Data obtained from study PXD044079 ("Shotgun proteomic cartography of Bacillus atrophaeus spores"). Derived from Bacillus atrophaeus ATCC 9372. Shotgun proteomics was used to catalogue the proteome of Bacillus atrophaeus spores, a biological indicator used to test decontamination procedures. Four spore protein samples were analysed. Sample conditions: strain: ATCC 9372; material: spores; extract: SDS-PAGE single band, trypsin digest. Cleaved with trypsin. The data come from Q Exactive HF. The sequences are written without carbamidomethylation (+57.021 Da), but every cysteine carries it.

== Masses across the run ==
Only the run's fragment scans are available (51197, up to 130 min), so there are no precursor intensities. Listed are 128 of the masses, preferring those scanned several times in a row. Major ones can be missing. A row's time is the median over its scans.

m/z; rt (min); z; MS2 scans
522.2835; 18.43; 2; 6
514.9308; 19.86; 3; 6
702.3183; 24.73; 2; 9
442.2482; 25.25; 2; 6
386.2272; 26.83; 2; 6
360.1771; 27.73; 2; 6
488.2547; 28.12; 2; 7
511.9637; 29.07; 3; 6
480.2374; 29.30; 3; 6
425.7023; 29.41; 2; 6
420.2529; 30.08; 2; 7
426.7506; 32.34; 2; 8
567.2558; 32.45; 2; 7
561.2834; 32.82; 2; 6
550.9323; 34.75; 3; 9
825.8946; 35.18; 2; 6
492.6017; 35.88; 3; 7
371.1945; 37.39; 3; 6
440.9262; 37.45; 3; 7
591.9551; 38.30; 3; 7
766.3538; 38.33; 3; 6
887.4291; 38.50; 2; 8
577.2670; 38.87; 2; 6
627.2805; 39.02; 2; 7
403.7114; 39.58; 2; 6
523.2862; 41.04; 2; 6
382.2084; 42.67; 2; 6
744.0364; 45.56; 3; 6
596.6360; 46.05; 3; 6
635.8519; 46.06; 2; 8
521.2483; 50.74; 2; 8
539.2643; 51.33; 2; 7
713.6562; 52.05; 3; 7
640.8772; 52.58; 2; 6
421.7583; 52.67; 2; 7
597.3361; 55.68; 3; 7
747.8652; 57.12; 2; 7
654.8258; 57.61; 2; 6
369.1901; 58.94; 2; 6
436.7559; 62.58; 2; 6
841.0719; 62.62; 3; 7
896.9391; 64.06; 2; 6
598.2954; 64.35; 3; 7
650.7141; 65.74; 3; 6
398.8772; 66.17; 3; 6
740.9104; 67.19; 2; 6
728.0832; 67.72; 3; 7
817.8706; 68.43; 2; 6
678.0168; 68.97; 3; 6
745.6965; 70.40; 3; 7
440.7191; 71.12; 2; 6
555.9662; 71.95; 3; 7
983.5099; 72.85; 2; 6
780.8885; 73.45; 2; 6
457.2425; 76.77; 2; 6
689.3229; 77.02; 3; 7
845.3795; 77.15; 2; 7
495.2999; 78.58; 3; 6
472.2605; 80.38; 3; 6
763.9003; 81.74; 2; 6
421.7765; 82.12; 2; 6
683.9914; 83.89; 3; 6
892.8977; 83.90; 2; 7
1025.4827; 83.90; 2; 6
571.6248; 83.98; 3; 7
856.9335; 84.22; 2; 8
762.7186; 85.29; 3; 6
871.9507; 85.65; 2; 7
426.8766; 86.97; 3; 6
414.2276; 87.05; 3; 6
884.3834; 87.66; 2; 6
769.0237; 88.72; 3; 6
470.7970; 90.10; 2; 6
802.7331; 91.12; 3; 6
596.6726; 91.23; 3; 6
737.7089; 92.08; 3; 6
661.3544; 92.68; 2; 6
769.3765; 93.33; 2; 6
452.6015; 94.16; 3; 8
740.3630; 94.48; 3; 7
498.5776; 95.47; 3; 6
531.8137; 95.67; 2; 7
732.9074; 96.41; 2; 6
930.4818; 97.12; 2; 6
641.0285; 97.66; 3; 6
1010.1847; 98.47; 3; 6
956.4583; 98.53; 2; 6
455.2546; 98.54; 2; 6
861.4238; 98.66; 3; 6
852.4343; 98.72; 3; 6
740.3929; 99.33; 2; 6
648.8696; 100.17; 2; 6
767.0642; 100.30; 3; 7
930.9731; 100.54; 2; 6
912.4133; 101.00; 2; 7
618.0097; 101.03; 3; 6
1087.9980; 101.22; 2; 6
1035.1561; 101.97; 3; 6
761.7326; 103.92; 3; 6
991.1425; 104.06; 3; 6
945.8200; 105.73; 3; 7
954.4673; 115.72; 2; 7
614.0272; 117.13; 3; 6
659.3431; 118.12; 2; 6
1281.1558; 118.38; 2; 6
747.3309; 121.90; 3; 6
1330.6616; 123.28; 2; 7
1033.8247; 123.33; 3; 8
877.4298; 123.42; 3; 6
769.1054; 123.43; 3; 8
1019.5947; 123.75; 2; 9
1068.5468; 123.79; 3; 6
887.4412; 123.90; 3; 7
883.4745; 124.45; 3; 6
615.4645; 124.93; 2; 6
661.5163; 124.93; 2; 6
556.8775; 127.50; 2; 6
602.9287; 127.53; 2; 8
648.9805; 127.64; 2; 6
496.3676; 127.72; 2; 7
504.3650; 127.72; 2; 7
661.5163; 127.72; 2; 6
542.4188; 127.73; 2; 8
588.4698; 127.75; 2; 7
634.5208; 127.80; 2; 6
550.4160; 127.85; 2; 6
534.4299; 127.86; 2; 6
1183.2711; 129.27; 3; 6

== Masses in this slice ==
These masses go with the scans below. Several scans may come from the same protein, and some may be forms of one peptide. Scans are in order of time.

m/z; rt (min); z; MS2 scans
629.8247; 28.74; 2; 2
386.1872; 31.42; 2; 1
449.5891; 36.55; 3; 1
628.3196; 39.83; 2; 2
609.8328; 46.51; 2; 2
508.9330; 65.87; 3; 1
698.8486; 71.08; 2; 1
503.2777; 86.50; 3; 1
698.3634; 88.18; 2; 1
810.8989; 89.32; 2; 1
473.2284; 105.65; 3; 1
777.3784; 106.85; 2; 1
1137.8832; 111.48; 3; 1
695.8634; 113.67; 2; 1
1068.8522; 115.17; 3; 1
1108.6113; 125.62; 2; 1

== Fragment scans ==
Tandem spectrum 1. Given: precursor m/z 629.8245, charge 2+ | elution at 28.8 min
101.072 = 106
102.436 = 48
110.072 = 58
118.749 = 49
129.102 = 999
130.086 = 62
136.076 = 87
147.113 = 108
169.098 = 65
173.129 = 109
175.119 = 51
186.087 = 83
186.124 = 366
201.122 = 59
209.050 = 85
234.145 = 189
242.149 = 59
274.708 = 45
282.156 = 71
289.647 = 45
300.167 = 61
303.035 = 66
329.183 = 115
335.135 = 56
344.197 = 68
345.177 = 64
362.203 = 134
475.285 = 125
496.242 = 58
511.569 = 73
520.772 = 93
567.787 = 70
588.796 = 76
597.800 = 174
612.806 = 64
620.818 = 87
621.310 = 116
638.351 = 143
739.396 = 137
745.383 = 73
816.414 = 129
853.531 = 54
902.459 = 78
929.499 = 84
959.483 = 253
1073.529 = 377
Fragment matches: {"y1-18": 129.102, "y9": 1073.529, "b2": 186.124, "y8": 959.483, "y2": 234.145, "y5": 638.351, "y6": 739.396, "y3": 362.203, "y4": 475.285, "internal LQS": 329.183, "y1": 147.113, "immonium Q": 101.072, "immonium Y": 136.076, "p-18^2": 620.818, "y7": 902.459, "b3-18": 282.156, "y3-18": 344.197, "b2-17": 169.098, "y3-17": 345.177, "y1-17": 130.086, "b3": 300.167, "internal LQ": 242.149, "internal NGY": 335.135}
Putative peptide: GKNGYTYLQSK
Conf.: 99%
Also possible: -

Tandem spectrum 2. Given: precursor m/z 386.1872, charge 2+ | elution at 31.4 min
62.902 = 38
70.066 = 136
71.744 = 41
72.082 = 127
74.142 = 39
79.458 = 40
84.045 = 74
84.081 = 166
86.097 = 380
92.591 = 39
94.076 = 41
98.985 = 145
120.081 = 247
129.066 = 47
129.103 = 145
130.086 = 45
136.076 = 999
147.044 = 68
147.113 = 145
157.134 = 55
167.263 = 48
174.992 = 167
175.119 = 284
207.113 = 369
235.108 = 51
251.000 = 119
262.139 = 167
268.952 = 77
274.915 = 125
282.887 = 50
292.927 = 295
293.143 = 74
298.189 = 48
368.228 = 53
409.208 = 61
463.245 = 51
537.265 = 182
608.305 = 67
Fragment matches: {"immonium Y": 136.076, "a2": 207.113, "immonium F": 120.081, "y5": 537.265, "y2": 262.139, "immonium K-17": 84.081, "y1": 147.113, "y1-18": 129.103, "y6": 608.305, "y3": 409.208, "b2": 235.108, "internal AG": 129.066, "y1-17": 130.086}
Putative peptide: YAGAFDK
Conf.: 99%
Also possible: -

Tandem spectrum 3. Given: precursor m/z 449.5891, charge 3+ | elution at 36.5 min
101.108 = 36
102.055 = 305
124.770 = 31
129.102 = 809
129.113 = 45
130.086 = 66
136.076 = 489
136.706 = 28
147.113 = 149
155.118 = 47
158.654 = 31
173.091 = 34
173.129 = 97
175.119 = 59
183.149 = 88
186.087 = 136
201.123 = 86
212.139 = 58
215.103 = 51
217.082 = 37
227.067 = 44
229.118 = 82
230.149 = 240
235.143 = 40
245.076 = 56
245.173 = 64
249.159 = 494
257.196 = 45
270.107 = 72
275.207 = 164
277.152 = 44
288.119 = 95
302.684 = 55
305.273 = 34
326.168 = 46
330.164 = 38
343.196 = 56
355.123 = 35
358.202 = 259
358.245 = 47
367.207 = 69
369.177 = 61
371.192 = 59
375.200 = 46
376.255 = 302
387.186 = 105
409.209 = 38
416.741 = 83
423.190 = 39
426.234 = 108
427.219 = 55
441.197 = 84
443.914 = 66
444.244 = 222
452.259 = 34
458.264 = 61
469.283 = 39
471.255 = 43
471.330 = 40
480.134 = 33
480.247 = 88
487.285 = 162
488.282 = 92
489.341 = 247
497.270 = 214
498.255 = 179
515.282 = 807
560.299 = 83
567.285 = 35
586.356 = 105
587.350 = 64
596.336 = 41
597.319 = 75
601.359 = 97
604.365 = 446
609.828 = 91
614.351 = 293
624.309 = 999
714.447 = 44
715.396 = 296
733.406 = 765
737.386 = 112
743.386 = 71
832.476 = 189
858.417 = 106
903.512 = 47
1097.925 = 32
Fragment matches: {"y1-18": 129.102, "b5": 515.282, "y6": 733.406, "y5": 604.365, "immonium E": 102.055, "y3": 376.255, "y6-18": 715.396, "b6": 614.351, "y6-18^2": 358.202, "y4": 489.341, "internal TK": 230.149, "b4": 444.244, "b5-18": 497.270, "y7": 832.476, "b5-17": 498.255, "y2": 275.207, "a5": 487.285, "y1": 147.113, "b4-18": 426.234, "b8": 858.417, "y5-18": 586.356, "internal VDTA": 387.186, "internal DTA": 288.119, "y11^2": 609.828, "internal VE-28": 201.123, "y10^2": 560.299, "y7^2": 416.741, "internal VE": 229.118, "b6-17": 597.319, "internal DTA-18": 270.107, "b7": 743.386, "y6^2": 367.207, "y1-17": 130.086, "p-17^3": 443.914, "y4^2": 245.173, "internal TK-18": 212.139, "internal ED": 245.076, "b3": 343.196, "b4-17": 427.219, "y5^2": 302.684, "internal VD": 215.103, "y8": 903.512, "y3-18": 358.245, "b3-17": 326.168, "y2-18": 257.196, "internal ED-18": 227.067, "b6-18": 596.336, "y4-18": 471.330, "internal DLT": 330.164, "internal DT": 217.082, "a1": 101.108, "internal TA": 173.091, "y8^2": 452.259}
Putative peptide: KVDTAVEDLTKK
Conf.: 99%
Also possible: -

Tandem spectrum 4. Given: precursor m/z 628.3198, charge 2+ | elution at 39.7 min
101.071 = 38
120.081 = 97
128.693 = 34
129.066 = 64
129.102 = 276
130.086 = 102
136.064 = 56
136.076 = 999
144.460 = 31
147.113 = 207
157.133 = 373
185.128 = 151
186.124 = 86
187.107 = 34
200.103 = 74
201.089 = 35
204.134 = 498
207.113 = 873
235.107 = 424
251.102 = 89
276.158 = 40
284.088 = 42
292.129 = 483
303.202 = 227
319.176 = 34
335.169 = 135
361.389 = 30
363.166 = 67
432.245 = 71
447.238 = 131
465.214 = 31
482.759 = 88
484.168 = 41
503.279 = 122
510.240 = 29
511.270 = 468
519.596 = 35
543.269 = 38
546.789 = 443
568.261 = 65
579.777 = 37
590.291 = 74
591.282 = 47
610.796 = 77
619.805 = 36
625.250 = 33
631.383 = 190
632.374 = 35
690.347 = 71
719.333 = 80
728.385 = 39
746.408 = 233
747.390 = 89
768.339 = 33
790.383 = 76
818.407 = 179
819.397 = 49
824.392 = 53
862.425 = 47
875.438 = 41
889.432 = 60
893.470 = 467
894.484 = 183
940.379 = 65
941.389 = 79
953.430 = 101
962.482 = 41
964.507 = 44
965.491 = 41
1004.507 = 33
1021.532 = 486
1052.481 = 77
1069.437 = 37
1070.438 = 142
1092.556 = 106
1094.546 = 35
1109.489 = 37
Compared with scan 2, the neutral mass is about 484.27 Da heavier. The peaks in common include that scan's b2 and y1. Moved by the same mass: that scan's y2 to 746.408 (y7 here), y3 to 893.470 (y8 here), y5 to 1021.532 (y10 here), y6 to 1092.556 (y11 here).
Fragment matches: {"immonium Y": 136.076, "a2": 207.113, "y2": 204.134, "y10": 1021.532, "b3": 292.129, "y10^2": 511.270, "y8": 893.470, "y11^2": 546.789, "b2": 235.107, "y1-18": 129.102, "y7": 746.408, "y3": 303.202, "y1": 147.113, "y6": 631.383, "a4": 335.169, "y8^2": 447.238, "y5": 503.279, "y11": 1092.556, "y1-17": 130.086, "b9": 953.430, "immonium F": 120.081, "y9^2": 482.759, "y2-18": 186.124, "internal AGA": 200.103, "y4": 432.245, "b4": 363.166, "internal AG": 129.066, "b8": 824.392, "y9": 964.507, "y7-18": 728.385, "internal AG-28": 101.071, "p-17^2": 619.805, "internal AE": 201.089, "y2-17": 187.107, "y10-17": 1004.507, "b5": 510.240}
Putative peptide: YAGAFDKAEVGK
Conf.: 99%
Also possible: -

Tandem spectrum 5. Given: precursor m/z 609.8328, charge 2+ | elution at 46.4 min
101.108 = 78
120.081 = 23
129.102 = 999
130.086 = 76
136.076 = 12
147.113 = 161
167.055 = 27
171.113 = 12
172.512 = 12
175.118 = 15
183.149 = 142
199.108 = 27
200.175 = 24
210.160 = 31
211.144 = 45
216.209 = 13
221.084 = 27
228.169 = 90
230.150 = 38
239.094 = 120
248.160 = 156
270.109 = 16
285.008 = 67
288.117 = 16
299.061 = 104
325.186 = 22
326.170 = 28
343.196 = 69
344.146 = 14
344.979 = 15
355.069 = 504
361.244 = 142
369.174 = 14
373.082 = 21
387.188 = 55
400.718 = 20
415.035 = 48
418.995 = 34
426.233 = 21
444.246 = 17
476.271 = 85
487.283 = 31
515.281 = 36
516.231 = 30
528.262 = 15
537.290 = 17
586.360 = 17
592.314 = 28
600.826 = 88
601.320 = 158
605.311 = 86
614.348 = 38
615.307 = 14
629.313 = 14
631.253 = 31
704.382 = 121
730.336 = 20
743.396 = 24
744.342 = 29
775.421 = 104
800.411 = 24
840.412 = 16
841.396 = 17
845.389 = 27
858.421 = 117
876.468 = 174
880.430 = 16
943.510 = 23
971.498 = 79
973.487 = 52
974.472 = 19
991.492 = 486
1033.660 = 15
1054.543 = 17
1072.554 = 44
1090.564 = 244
Against scan 3, this peptide measures about 128.09 Da lighter. The peaks in common include that scan's b3, b4, b5, b6, b7, b8 and y1. Shifted by that mass: scan 3's y3 to 248.160 (y2 here), y4 to 361.244 (y3 here), y5 to 476.271 (y4 here), y6 to 605.311 (y5 here), y7 to 704.382 (y6 here).
Fragment matches: {"y1-18": 129.102, "y9": 991.492, "y10": 1090.564, "y8": 876.468, "y1": 147.113, "p-17^2": 601.320, "y2": 248.160, "y3": 361.244, "y6": 704.382, "b8": 858.421, "y7": 775.421, "b2": 228.169, "p-18^2": 600.826, "y5": 605.311, "y4": 476.271, "b9": 971.498, "a1": 101.108, "y1-17": 130.086, "b3": 343.196, "internal VDTA": 387.188, "y9-18": 973.487, "b2-17": 211.144, "b10": 1072.554, "y2-18": 230.150, "b6": 614.348, "b5": 515.281, "b2-18": 210.160, "b3-17": 326.170, "b7": 743.396, "a2": 200.175, "a9": 943.510, "b3-18": 325.186, "b4-18": 426.233, "y9-17": 974.472, "b10-18": 1054.543, "b4": 444.246, "b8-17": 841.396, "b8-18": 840.412, "internal DTA": 288.117, "internal DTA-18": 270.109, "b10-17^2": 528.262, "internal VED": 344.146, "internal AV": 171.113}
Putative peptide: KVDTAVEDLTK
Conf.: 99%
Also possible: -

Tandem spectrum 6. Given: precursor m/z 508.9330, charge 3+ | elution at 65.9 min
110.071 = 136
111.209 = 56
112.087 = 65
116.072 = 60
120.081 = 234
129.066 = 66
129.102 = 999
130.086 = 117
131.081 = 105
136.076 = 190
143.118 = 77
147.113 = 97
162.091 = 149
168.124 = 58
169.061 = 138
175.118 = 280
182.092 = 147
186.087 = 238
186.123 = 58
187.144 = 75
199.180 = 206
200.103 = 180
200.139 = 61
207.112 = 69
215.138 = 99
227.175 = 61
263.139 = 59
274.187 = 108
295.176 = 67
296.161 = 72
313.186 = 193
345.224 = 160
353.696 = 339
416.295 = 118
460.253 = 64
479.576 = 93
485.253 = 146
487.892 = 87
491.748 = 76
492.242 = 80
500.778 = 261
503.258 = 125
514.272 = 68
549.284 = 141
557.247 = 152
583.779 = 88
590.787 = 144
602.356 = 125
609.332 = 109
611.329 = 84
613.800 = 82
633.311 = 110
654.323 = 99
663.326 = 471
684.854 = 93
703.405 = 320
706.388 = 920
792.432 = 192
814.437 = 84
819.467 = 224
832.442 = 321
Fragment matches: {"y13^2": 663.326, "y1": 175.118, "immonium Y": 136.076, "y3": 345.224, "b12^2": 590.787, "p-17^3": 503.258, "y13-18^2": 654.323, "immonium R-17": 112.087, "y4": 460.253, "b2": 200.139}
Putative peptide: KAAGAATTVYMDVAR
Conf.: 90%
Also possible: -

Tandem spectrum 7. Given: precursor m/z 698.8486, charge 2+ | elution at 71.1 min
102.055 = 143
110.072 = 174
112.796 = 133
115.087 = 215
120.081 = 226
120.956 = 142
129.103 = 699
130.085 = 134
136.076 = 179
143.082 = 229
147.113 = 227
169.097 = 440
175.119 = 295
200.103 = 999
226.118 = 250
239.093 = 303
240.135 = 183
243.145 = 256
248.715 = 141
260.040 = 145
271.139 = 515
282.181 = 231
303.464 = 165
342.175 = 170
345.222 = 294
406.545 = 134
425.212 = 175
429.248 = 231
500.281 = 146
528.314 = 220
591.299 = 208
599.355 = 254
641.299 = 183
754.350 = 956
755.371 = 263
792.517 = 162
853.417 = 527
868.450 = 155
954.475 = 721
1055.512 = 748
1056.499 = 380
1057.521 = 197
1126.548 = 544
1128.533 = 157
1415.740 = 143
Fragment matches: {"b3": 200.103, "y6": 754.350, "y9": 1055.512, "y8": 954.475, "y10": 1126.548, "y7": 853.417, "b4": 271.139, "y1": 175.119, "y3": 345.222, "a4": 243.145, "b2": 143.082, "a2": 115.087, "y5": 591.299, "immonium Y": 136.076, "b6-18": 425.212, "b5": 342.175}
Putative peptide: AAGAATTVYMDVAR
Conf.: 99%
Also possible: -

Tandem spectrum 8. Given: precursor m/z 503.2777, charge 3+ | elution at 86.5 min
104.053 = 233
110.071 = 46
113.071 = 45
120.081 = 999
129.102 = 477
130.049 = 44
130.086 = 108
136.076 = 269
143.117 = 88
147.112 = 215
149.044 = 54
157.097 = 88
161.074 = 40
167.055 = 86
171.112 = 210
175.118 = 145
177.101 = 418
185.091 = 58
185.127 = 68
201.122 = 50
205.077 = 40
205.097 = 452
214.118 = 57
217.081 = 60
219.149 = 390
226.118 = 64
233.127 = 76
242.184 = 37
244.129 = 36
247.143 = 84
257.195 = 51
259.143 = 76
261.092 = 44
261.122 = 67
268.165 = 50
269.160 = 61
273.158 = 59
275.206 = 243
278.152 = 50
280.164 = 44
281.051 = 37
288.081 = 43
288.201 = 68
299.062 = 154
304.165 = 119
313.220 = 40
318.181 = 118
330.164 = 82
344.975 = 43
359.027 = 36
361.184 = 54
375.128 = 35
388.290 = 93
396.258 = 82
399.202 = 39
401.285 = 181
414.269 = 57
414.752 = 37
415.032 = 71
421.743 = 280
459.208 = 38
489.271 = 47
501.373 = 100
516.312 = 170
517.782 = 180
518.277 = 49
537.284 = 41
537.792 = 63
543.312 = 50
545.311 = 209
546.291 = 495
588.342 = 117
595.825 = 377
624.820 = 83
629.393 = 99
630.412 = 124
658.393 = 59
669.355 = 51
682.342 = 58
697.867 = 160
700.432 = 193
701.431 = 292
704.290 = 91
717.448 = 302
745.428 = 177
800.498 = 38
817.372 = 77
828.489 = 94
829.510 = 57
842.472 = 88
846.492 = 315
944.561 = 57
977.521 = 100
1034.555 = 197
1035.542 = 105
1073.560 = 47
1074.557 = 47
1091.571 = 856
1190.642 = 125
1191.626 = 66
Fragment matches: {"immonium F": 120.081, "y10": 1091.571, "y10^2": 546.291, "y1-18": 129.102, "internal FV-28": 219.149, "y11^2": 595.825, "y7": 846.492, "y6": 717.448, "y2": 275.206, "immonium M": 104.053, "y1": 147.112, "b2": 171.112, "y9": 1034.555, "y6-17": 700.432, "y9^2": 517.782, "y13^2": 697.867, "y11": 1190.642, "y5": 630.412, "b3": 318.181, "y1-17": 130.086, "y4": 501.373, "y8": 977.521, "y7-18": 828.489, "y3": 388.290, "a2": 143.117, "internal VG": 157.097, "internal FV": 247.143, "internal SEL": 330.164, "internal ES": 217.081, "internal VGG": 214.118, "internal GFVG": 361.184, "y2-18": 257.195, "y12^2": 669.355, "y8^2": 489.271, "y10-17": 1074.557, "y10-18": 1073.560, "internal ME": 261.092, "y10-18^2": 537.284, "internal ESEL": 459.208, "internal IK": 242.184}
Putative peptide: IGFVGGMESELIKK
Conf.: 99%
Also possible: -
Another precursor seems to contribute: GFVLTLQAR, charge 2, m/z 502.80; its peaks: y1 175.118, b2 205.097, b3 304.165, y5 588.342, y6 701.431, y7 800.498

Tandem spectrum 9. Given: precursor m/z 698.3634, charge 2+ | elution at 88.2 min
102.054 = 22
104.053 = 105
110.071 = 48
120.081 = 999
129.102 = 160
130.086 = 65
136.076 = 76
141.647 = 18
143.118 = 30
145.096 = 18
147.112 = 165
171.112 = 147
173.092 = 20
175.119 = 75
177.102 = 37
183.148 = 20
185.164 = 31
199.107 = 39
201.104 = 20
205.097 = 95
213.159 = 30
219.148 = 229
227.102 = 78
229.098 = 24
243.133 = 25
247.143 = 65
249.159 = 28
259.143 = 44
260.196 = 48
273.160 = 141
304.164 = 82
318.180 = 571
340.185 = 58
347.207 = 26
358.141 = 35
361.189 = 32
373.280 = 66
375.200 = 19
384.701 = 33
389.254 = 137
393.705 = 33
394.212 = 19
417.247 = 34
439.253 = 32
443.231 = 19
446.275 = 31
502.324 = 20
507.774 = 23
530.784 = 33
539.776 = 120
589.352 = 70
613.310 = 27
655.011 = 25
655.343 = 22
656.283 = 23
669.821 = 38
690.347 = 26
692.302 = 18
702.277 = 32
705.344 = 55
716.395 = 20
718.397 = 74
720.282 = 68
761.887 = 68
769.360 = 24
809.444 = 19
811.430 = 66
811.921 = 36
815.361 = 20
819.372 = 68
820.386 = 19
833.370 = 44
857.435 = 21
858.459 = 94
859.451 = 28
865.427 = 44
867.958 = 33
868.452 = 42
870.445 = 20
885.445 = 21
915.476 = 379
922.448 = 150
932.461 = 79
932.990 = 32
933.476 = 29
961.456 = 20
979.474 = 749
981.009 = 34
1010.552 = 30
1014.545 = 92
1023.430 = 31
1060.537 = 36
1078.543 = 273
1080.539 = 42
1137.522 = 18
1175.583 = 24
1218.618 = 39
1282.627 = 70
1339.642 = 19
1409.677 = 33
Relative to scan 8, the neutral mass is about 112.10 Da lighter. The peaks in common include scan 8's b2, b3 and y1. Moved by the same mass, divided by the ion's charge: that scan's y8 to 865.427 (y7 here), y9 to 922.448 (y8 here), y10 to 979.474 (y9 here), y11 to 1078.543 (y10 here), y11^2 to 539.776 (y10^2 here).
Fragment matches: {"immonium F": 120.081, "y9": 979.474, "b3": 318.180, "y9-64": 915.476, "y10": 1078.543, "internal FV-28": 219.148, "y1": 147.112, "y1-18": 129.102, "y8": 922.448, "b2": 171.112, "a4": 389.254, "y10^2": 539.776, "immonium M": 104.053, "internal GF": 205.097, "y8-64": 858.459, "y10-64": 1014.545, "internal GFV": 304.164, "y6": 718.397, "y5": 589.352, "y12": 1282.627, "y3": 373.280, "internal FV": 247.143, "y1-17": 130.086, "y2": 260.196, "y7": 865.427, "internal GF-28": 177.102, "y10-18": 1060.537, "b4": 417.247, "internal GFVG": 361.189, "b10": 1023.430, "a2": 143.118, "y11^2": 613.310, "internal EL": 243.133, "y10-64^2": 507.774, "immonium E": 102.054, "y4": 502.324, "y9-18": 961.456}
Putative peptide: IGFVGGM(ox)ESELIK
Conf.: 99%
Also possible: -

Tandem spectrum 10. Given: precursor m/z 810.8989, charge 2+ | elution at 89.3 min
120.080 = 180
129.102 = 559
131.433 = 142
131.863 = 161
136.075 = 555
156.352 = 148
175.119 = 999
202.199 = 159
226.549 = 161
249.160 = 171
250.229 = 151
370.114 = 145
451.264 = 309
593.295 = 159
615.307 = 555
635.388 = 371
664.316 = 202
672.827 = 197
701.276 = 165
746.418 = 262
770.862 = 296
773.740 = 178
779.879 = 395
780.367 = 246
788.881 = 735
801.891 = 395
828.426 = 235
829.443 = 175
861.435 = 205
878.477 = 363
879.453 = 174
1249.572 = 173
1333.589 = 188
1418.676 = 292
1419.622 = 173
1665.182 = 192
Fragment matches: {"y1": 175.119, "p-18^2": 801.891, "y6": 746.418, "b11": 1333.589}
Putative peptide: EWETLSESQDKLR
Conf.: 30%
Also possible: -

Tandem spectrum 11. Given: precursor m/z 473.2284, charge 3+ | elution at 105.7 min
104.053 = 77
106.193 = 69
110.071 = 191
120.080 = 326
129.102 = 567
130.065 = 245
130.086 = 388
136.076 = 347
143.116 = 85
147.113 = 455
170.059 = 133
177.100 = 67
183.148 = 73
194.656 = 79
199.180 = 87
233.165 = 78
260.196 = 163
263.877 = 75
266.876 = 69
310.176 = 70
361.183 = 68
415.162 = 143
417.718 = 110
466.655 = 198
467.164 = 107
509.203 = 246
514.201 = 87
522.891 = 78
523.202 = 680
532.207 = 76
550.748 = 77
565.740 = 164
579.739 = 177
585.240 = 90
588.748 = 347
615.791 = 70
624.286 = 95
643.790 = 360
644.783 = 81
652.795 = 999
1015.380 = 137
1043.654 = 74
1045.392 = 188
Compared with scan 9, the neutral mass is about 21.95 Da heavier. Recurring here: scan 9's y1 and y2. Moved by the same mass, divided by the ion's charge: scan 9's b10 to 1045.392, y10^2 to 550.748, y11^2 to 624.286.
Fragment matches: {"y12^2": 652.795, "y1-18": 129.102, "y1": 147.113, "y1-17": 130.086, "y12-18^2": 643.790, "immonium F": 120.080, "b10": 1045.392, "y2": 260.196, "y11^2": 624.286, "a2": 143.116, "y10^2": 550.748, "immonium M": 104.053, "internal GFVG": 361.183}
Putative peptide: IGFVGGMESELIK plus a calcium ion in place of two protons (+37.947 Da), site not determined
Conf.: 90%
Also possible: -

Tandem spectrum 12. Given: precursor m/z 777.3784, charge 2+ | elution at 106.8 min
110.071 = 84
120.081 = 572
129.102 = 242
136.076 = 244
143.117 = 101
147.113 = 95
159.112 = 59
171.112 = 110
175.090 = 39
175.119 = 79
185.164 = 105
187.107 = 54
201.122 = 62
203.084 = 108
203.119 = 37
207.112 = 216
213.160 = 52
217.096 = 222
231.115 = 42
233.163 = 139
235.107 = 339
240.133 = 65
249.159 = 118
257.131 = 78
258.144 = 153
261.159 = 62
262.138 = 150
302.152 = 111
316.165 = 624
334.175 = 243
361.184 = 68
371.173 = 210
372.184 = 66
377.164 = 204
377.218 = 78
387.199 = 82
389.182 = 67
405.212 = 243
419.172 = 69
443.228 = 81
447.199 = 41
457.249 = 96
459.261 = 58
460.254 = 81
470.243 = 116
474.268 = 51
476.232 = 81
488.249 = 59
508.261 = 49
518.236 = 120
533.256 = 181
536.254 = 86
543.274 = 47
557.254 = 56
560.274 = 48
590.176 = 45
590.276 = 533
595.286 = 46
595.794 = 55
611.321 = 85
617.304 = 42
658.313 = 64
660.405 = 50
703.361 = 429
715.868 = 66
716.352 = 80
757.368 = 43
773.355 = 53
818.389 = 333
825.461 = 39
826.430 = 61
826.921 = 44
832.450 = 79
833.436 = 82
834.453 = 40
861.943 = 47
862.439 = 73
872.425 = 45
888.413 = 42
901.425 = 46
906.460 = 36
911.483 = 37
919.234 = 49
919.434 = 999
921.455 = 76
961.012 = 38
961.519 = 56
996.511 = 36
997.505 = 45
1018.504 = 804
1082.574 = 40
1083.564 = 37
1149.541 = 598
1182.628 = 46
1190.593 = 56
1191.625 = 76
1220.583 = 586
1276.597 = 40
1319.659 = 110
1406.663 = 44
Fragment matches: {"y9": 919.434, "y10": 1018.504, "b3-18": 316.165, "y11": 1149.541, "y12": 1220.583, "immonium F": 120.081, "y6": 590.276, "y7": 703.361, "b2": 235.107, "y8": 818.389, "b4": 405.212, "b3": 334.175, "y1-18": 129.102, "b2-18": 217.096, "a2": 207.112, "y3": 377.164, "y5": 533.256, "internal SVA": 258.144, "y2": 262.138, "b5-18": 518.236, "internal VAM": 302.152, "internal VA": 171.112, "y13": 1319.659, "internal AM": 203.084, "internal VA-28": 143.117, "y1": 147.113, "b5": 536.254, "b4-18": 387.199, "y4": 476.232, "a4": 377.218, "internal SVAM": 389.182, "internal SVA-18": 240.133, "internal VT": 201.122, "internal SV-28": 159.112, "internal SV": 187.107, "a5": 508.261, "y9-18": 901.425, "b6-18": 617.304, "internal MV": 231.115, "internal AM-28": 175.090, "internal MV-28": 203.119}
Putative peptide: FSVAMVTDIGGVDDK
Conf.: 99%
Also possible: -

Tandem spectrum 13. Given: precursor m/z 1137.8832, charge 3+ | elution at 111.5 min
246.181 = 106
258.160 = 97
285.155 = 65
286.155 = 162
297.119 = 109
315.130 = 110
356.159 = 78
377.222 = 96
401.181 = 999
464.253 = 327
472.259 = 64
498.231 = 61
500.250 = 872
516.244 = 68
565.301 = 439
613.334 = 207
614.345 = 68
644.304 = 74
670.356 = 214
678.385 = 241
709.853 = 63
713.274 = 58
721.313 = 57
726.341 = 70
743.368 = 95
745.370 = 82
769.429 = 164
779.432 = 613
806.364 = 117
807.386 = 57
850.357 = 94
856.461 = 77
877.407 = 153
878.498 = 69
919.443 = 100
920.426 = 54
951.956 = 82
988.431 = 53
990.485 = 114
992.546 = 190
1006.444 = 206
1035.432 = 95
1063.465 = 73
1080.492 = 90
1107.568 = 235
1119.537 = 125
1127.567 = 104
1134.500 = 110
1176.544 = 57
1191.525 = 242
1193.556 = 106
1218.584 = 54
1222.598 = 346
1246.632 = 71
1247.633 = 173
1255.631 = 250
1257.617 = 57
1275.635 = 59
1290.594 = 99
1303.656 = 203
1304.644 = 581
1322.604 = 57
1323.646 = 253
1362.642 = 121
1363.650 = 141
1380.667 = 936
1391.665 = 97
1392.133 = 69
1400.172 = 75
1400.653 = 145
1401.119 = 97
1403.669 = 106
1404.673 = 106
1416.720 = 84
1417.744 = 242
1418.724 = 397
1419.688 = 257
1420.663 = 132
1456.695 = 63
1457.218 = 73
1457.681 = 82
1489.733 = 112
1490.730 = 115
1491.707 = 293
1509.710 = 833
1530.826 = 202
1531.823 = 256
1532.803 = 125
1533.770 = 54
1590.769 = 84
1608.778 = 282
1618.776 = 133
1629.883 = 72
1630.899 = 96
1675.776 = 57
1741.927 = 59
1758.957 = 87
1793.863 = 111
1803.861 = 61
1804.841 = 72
Fragment matches: {"b3": 401.181, "y13": 1380.667, "b4": 500.250, "y14": 1509.710, "y7": 779.432, "y5": 565.301, "y11": 1222.598, "y4": 464.253, "y14-18": 1491.707, "y15": 1608.778, "y12": 1323.646, "b11": 1255.631, "y6": 678.385, "y10": 1107.568, "b6": 670.356, "b5": 613.334, "y9": 992.546, "b7": 769.429, "internal VW": 286.155, "y13-17": 1363.650, "b14": 1618.776, "b13+i": 1490.730, "b13": 1489.733, "y17": 1793.863, "internal EGQ": 315.130, "internal EGQ-18": 297.119, "y2": 246.181, "b10": 1127.567, "internal VW-28": 258.160, "y3": 377.222, "y15-18": 1590.769, "b13^2": 745.370, "y8": 878.498, "internal GQV": 285.155, "b12^2": 709.853, "y27^2": 1456.695, "b16": 1803.861}
Putative peptide: DVWVIGVDKDQYAEGQVEGTDDNVTLTSMVK
Conf.: 99%
Also possible: -
Another precursor seems to contribute: AGSNSVQVIIGPNVEFAAEELK, charge 2, m/z 1136.60; its peaks: b6 516.244, b7 644.304, b8 743.368, y11 1246.632, y12 1303.656

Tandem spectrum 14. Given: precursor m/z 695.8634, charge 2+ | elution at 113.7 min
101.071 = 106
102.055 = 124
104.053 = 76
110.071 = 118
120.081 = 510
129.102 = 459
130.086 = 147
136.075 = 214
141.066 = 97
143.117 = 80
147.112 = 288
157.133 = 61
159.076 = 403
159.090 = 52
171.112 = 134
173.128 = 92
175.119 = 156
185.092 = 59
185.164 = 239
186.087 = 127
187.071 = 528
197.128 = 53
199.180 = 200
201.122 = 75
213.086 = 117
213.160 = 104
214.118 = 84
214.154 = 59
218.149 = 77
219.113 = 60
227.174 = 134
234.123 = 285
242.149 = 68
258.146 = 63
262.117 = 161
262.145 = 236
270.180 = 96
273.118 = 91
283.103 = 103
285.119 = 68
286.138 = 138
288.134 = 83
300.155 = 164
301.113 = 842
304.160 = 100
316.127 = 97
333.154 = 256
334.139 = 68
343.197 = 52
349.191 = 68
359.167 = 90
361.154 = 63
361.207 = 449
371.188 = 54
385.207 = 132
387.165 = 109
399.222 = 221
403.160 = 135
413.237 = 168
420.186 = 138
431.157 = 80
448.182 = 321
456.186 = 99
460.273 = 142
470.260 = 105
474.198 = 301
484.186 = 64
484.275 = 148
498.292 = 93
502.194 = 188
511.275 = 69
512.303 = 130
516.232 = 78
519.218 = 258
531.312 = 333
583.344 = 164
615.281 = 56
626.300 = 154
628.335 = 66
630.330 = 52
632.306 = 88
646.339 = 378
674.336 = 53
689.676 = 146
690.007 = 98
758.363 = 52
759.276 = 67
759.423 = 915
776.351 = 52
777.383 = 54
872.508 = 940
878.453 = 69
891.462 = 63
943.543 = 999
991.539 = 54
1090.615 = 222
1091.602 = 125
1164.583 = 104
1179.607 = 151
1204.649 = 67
Fragment matches: {"y9": 943.543, "y8": 872.508, "y7": 759.423, "b3": 301.113, "b2": 187.071, "immonium F": 120.081, "y1-18": 129.102, "y3": 361.207, "a2": 159.076, "y6": 646.339, "y5": 531.312, "b4": 448.182, "y1": 147.112, "internal NF-28": 234.123, "b5": 519.218, "internal ANF": 333.154, "y10": 1090.615, "internal IDAV": 399.222, "internal II-28": 199.180, "b5-17": 502.194, "internal AIID": 413.237, "internal IDA": 300.155, "internal NF": 262.117, "y1-17": 130.086, "y4": 460.273, "internal DAV": 286.138, "a4": 420.186, "internal II": 227.174, "internal AV": 171.112, "internal DAVV": 385.207, "internal AN": 186.087, "b3-18": 283.103, "a3": 273.118, "b6": 632.306, "internal AV-28": 143.117, "b4-17": 431.157, "y11": 1204.649, "y6-18": 628.335, "internal FA": 219.113, "b6-17": 615.281, "y3-18": 343.197}
Putative peptide: DANFAIIDAVVDK
Conf.: 99%
Also possible: -
Another precursor seems to contribute: IVGMIDFVLEQK, charge 2, m/z 696.39; its peaks: b2 213.160, b3 270.180, y7 878.453, y8 991.539, y10 1179.607

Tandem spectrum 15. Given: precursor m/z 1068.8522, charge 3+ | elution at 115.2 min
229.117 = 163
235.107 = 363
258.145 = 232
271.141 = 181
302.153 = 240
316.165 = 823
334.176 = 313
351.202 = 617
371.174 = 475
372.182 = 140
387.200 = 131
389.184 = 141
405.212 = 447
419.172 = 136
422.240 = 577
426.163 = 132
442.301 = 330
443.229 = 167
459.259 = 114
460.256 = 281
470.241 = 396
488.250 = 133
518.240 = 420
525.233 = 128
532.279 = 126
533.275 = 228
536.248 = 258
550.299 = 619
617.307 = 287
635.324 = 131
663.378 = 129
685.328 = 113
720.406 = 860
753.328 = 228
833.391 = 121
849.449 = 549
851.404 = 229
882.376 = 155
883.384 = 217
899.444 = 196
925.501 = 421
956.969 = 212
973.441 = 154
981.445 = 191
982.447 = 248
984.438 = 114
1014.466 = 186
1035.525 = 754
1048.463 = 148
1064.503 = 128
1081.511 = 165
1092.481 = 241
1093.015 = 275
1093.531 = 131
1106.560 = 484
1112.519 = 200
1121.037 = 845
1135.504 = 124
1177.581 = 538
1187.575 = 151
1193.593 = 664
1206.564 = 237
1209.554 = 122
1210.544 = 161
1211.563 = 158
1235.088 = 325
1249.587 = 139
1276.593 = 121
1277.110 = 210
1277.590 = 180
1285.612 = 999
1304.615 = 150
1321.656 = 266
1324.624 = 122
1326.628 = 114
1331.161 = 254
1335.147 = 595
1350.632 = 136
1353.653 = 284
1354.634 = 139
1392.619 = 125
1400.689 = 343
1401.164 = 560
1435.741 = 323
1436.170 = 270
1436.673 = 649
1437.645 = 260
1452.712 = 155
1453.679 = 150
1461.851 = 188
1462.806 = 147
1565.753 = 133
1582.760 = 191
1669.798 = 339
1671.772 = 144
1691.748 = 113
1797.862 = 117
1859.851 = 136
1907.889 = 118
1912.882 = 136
Relative to scan 12, the neutral mass is about 1650.79 Da heavier. Recurring here: scan 12's b2, b3, b4 and b5.
Fragment matches: {"y24^2": 1285.612, "y7": 720.406, "y21^2": 1121.037, "b3-18": 316.165, "y9": 1035.525, "y11": 1193.593, "y27^2+i": 1436.673, "y5": 550.299, "y3": 351.202, "y25^2": 1335.147, "y4": 422.240, "y8": 849.449, "b12": 1177.581, "y10": 1106.560, "b4": 405.212, "b5-18": 518.240, "b2": 235.107, "y26^2": 1400.689, "y15": 1669.798, "y23^2": 1235.088, "b3": 334.176, "b6-18": 617.307, "internal IQAF": 460.256, "y27^2": 1436.170, "y12": 1321.656, "b5": 536.248, "internal VAM": 302.153, "internal SVA": 258.145, "b8": 851.404, "y5-17": 533.275, "y17^2": 956.969, "y24-17^2": 1277.110, "y21-17^2": 1112.519, "y16^2": 899.444, "y14": 1582.760, "y18^2": 1014.466, "internal DI": 229.117, "y12-17": 1304.615, "internal SVAM": 389.184, "y17": 1912.882, "y14-17": 1565.753, "b4-18": 387.200, "b6": 635.324, "y6": 663.378, "b8-18": 833.391, "y24-18^2": 1276.593, "y16": 1797.862, "y25-17^2": 1326.628}
Putative peptide: FSVAMVTDIGGVDDKSFNQSAWEGIQAFGK
Conf.: 99%
Also possible: -

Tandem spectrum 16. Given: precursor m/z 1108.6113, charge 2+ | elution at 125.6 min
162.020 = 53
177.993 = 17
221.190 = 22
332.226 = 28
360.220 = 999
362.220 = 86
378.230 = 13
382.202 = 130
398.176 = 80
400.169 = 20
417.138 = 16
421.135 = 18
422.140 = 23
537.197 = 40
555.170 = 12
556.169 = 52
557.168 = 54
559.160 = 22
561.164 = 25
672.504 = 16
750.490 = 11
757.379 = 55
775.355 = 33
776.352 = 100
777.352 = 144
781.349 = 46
Fragment matches: none made
Putative peptide: unknown

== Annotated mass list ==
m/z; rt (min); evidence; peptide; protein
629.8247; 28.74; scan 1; GKNGYTYLQSK; Lipoprotein (A0ABN3ZDF2)
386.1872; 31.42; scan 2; YAGAFDK; Lipoprotein (A0ABN3ZDF2)
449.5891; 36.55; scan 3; KVDTAVEDLTKK; Lipoprotein (A0ABN3ZDF2)
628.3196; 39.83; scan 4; YAGAFDKAEVGK; Lipoprotein (A0ABN3ZDF2)
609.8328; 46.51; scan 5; KVDTAVEDLTK; Lipoprotein (A0ABN3ZDF2)
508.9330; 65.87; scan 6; KAAGAATTVYMDVAR; ABC transporter binding lipoprotein (A0ABN3ZGQ5)
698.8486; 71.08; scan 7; AAGAATTVYMDVAR; ABC transporter binding lipoprotein (A0ABN3ZGQ5)
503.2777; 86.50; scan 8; IGFVGGMESELIKK; Lipoprotein (A0ABN3ZDF2)
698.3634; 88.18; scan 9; IGFVGGM(ox)ESELIK; Lipoprotein (A0ABN3ZDF2)
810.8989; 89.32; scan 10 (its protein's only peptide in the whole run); EWETLSESQDKLR (only a guess); DUF1835 domain-containing protein (A0ABM5LWY4), if the peptide is right (rests on one peptide)
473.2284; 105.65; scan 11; IGFVGGMESELIK + a calcium ion in place of two protons (+37.947 Da) (site open); Lipoprotein (A0ABN3ZDF2)
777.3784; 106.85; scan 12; FSVAMVTDIGGVDDK; Lipoprotein (A0ABN3ZDF2)
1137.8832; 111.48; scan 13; DVWVIGVDKDQYAEGQVEGTDDNVTLTSMVK; Lipoprotein (A0ABN3ZDF2)
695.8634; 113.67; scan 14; DANFAIIDAVVDK; Lipoprotein (A0ABN3ZDF2)
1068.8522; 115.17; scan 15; FSVAMVTDIGGVDDKSFNQSAWEGIQAFGK; Lipoprotein (A0ABN3ZDF2)
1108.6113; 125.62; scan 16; no label; -

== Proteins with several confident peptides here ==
- Scans 1, 2, 3, 4, 5, 8, 9, 11, 12, 13, 14 and 15: 11 peptides of Lipoprotein (BATR1942_13620, A0ABN3ZDF2). These scans cover residues 39-68, 75-85, 125-137, 167-180, 202-213 and 253-295 of its 359 residues.
- Scans 6 and 7: 2 peptides of ABC transporter binding lipoprotein (BATR1942_20350, A0ABN3ZGQ5). These scans cover residues 158-172 of its 287 residues.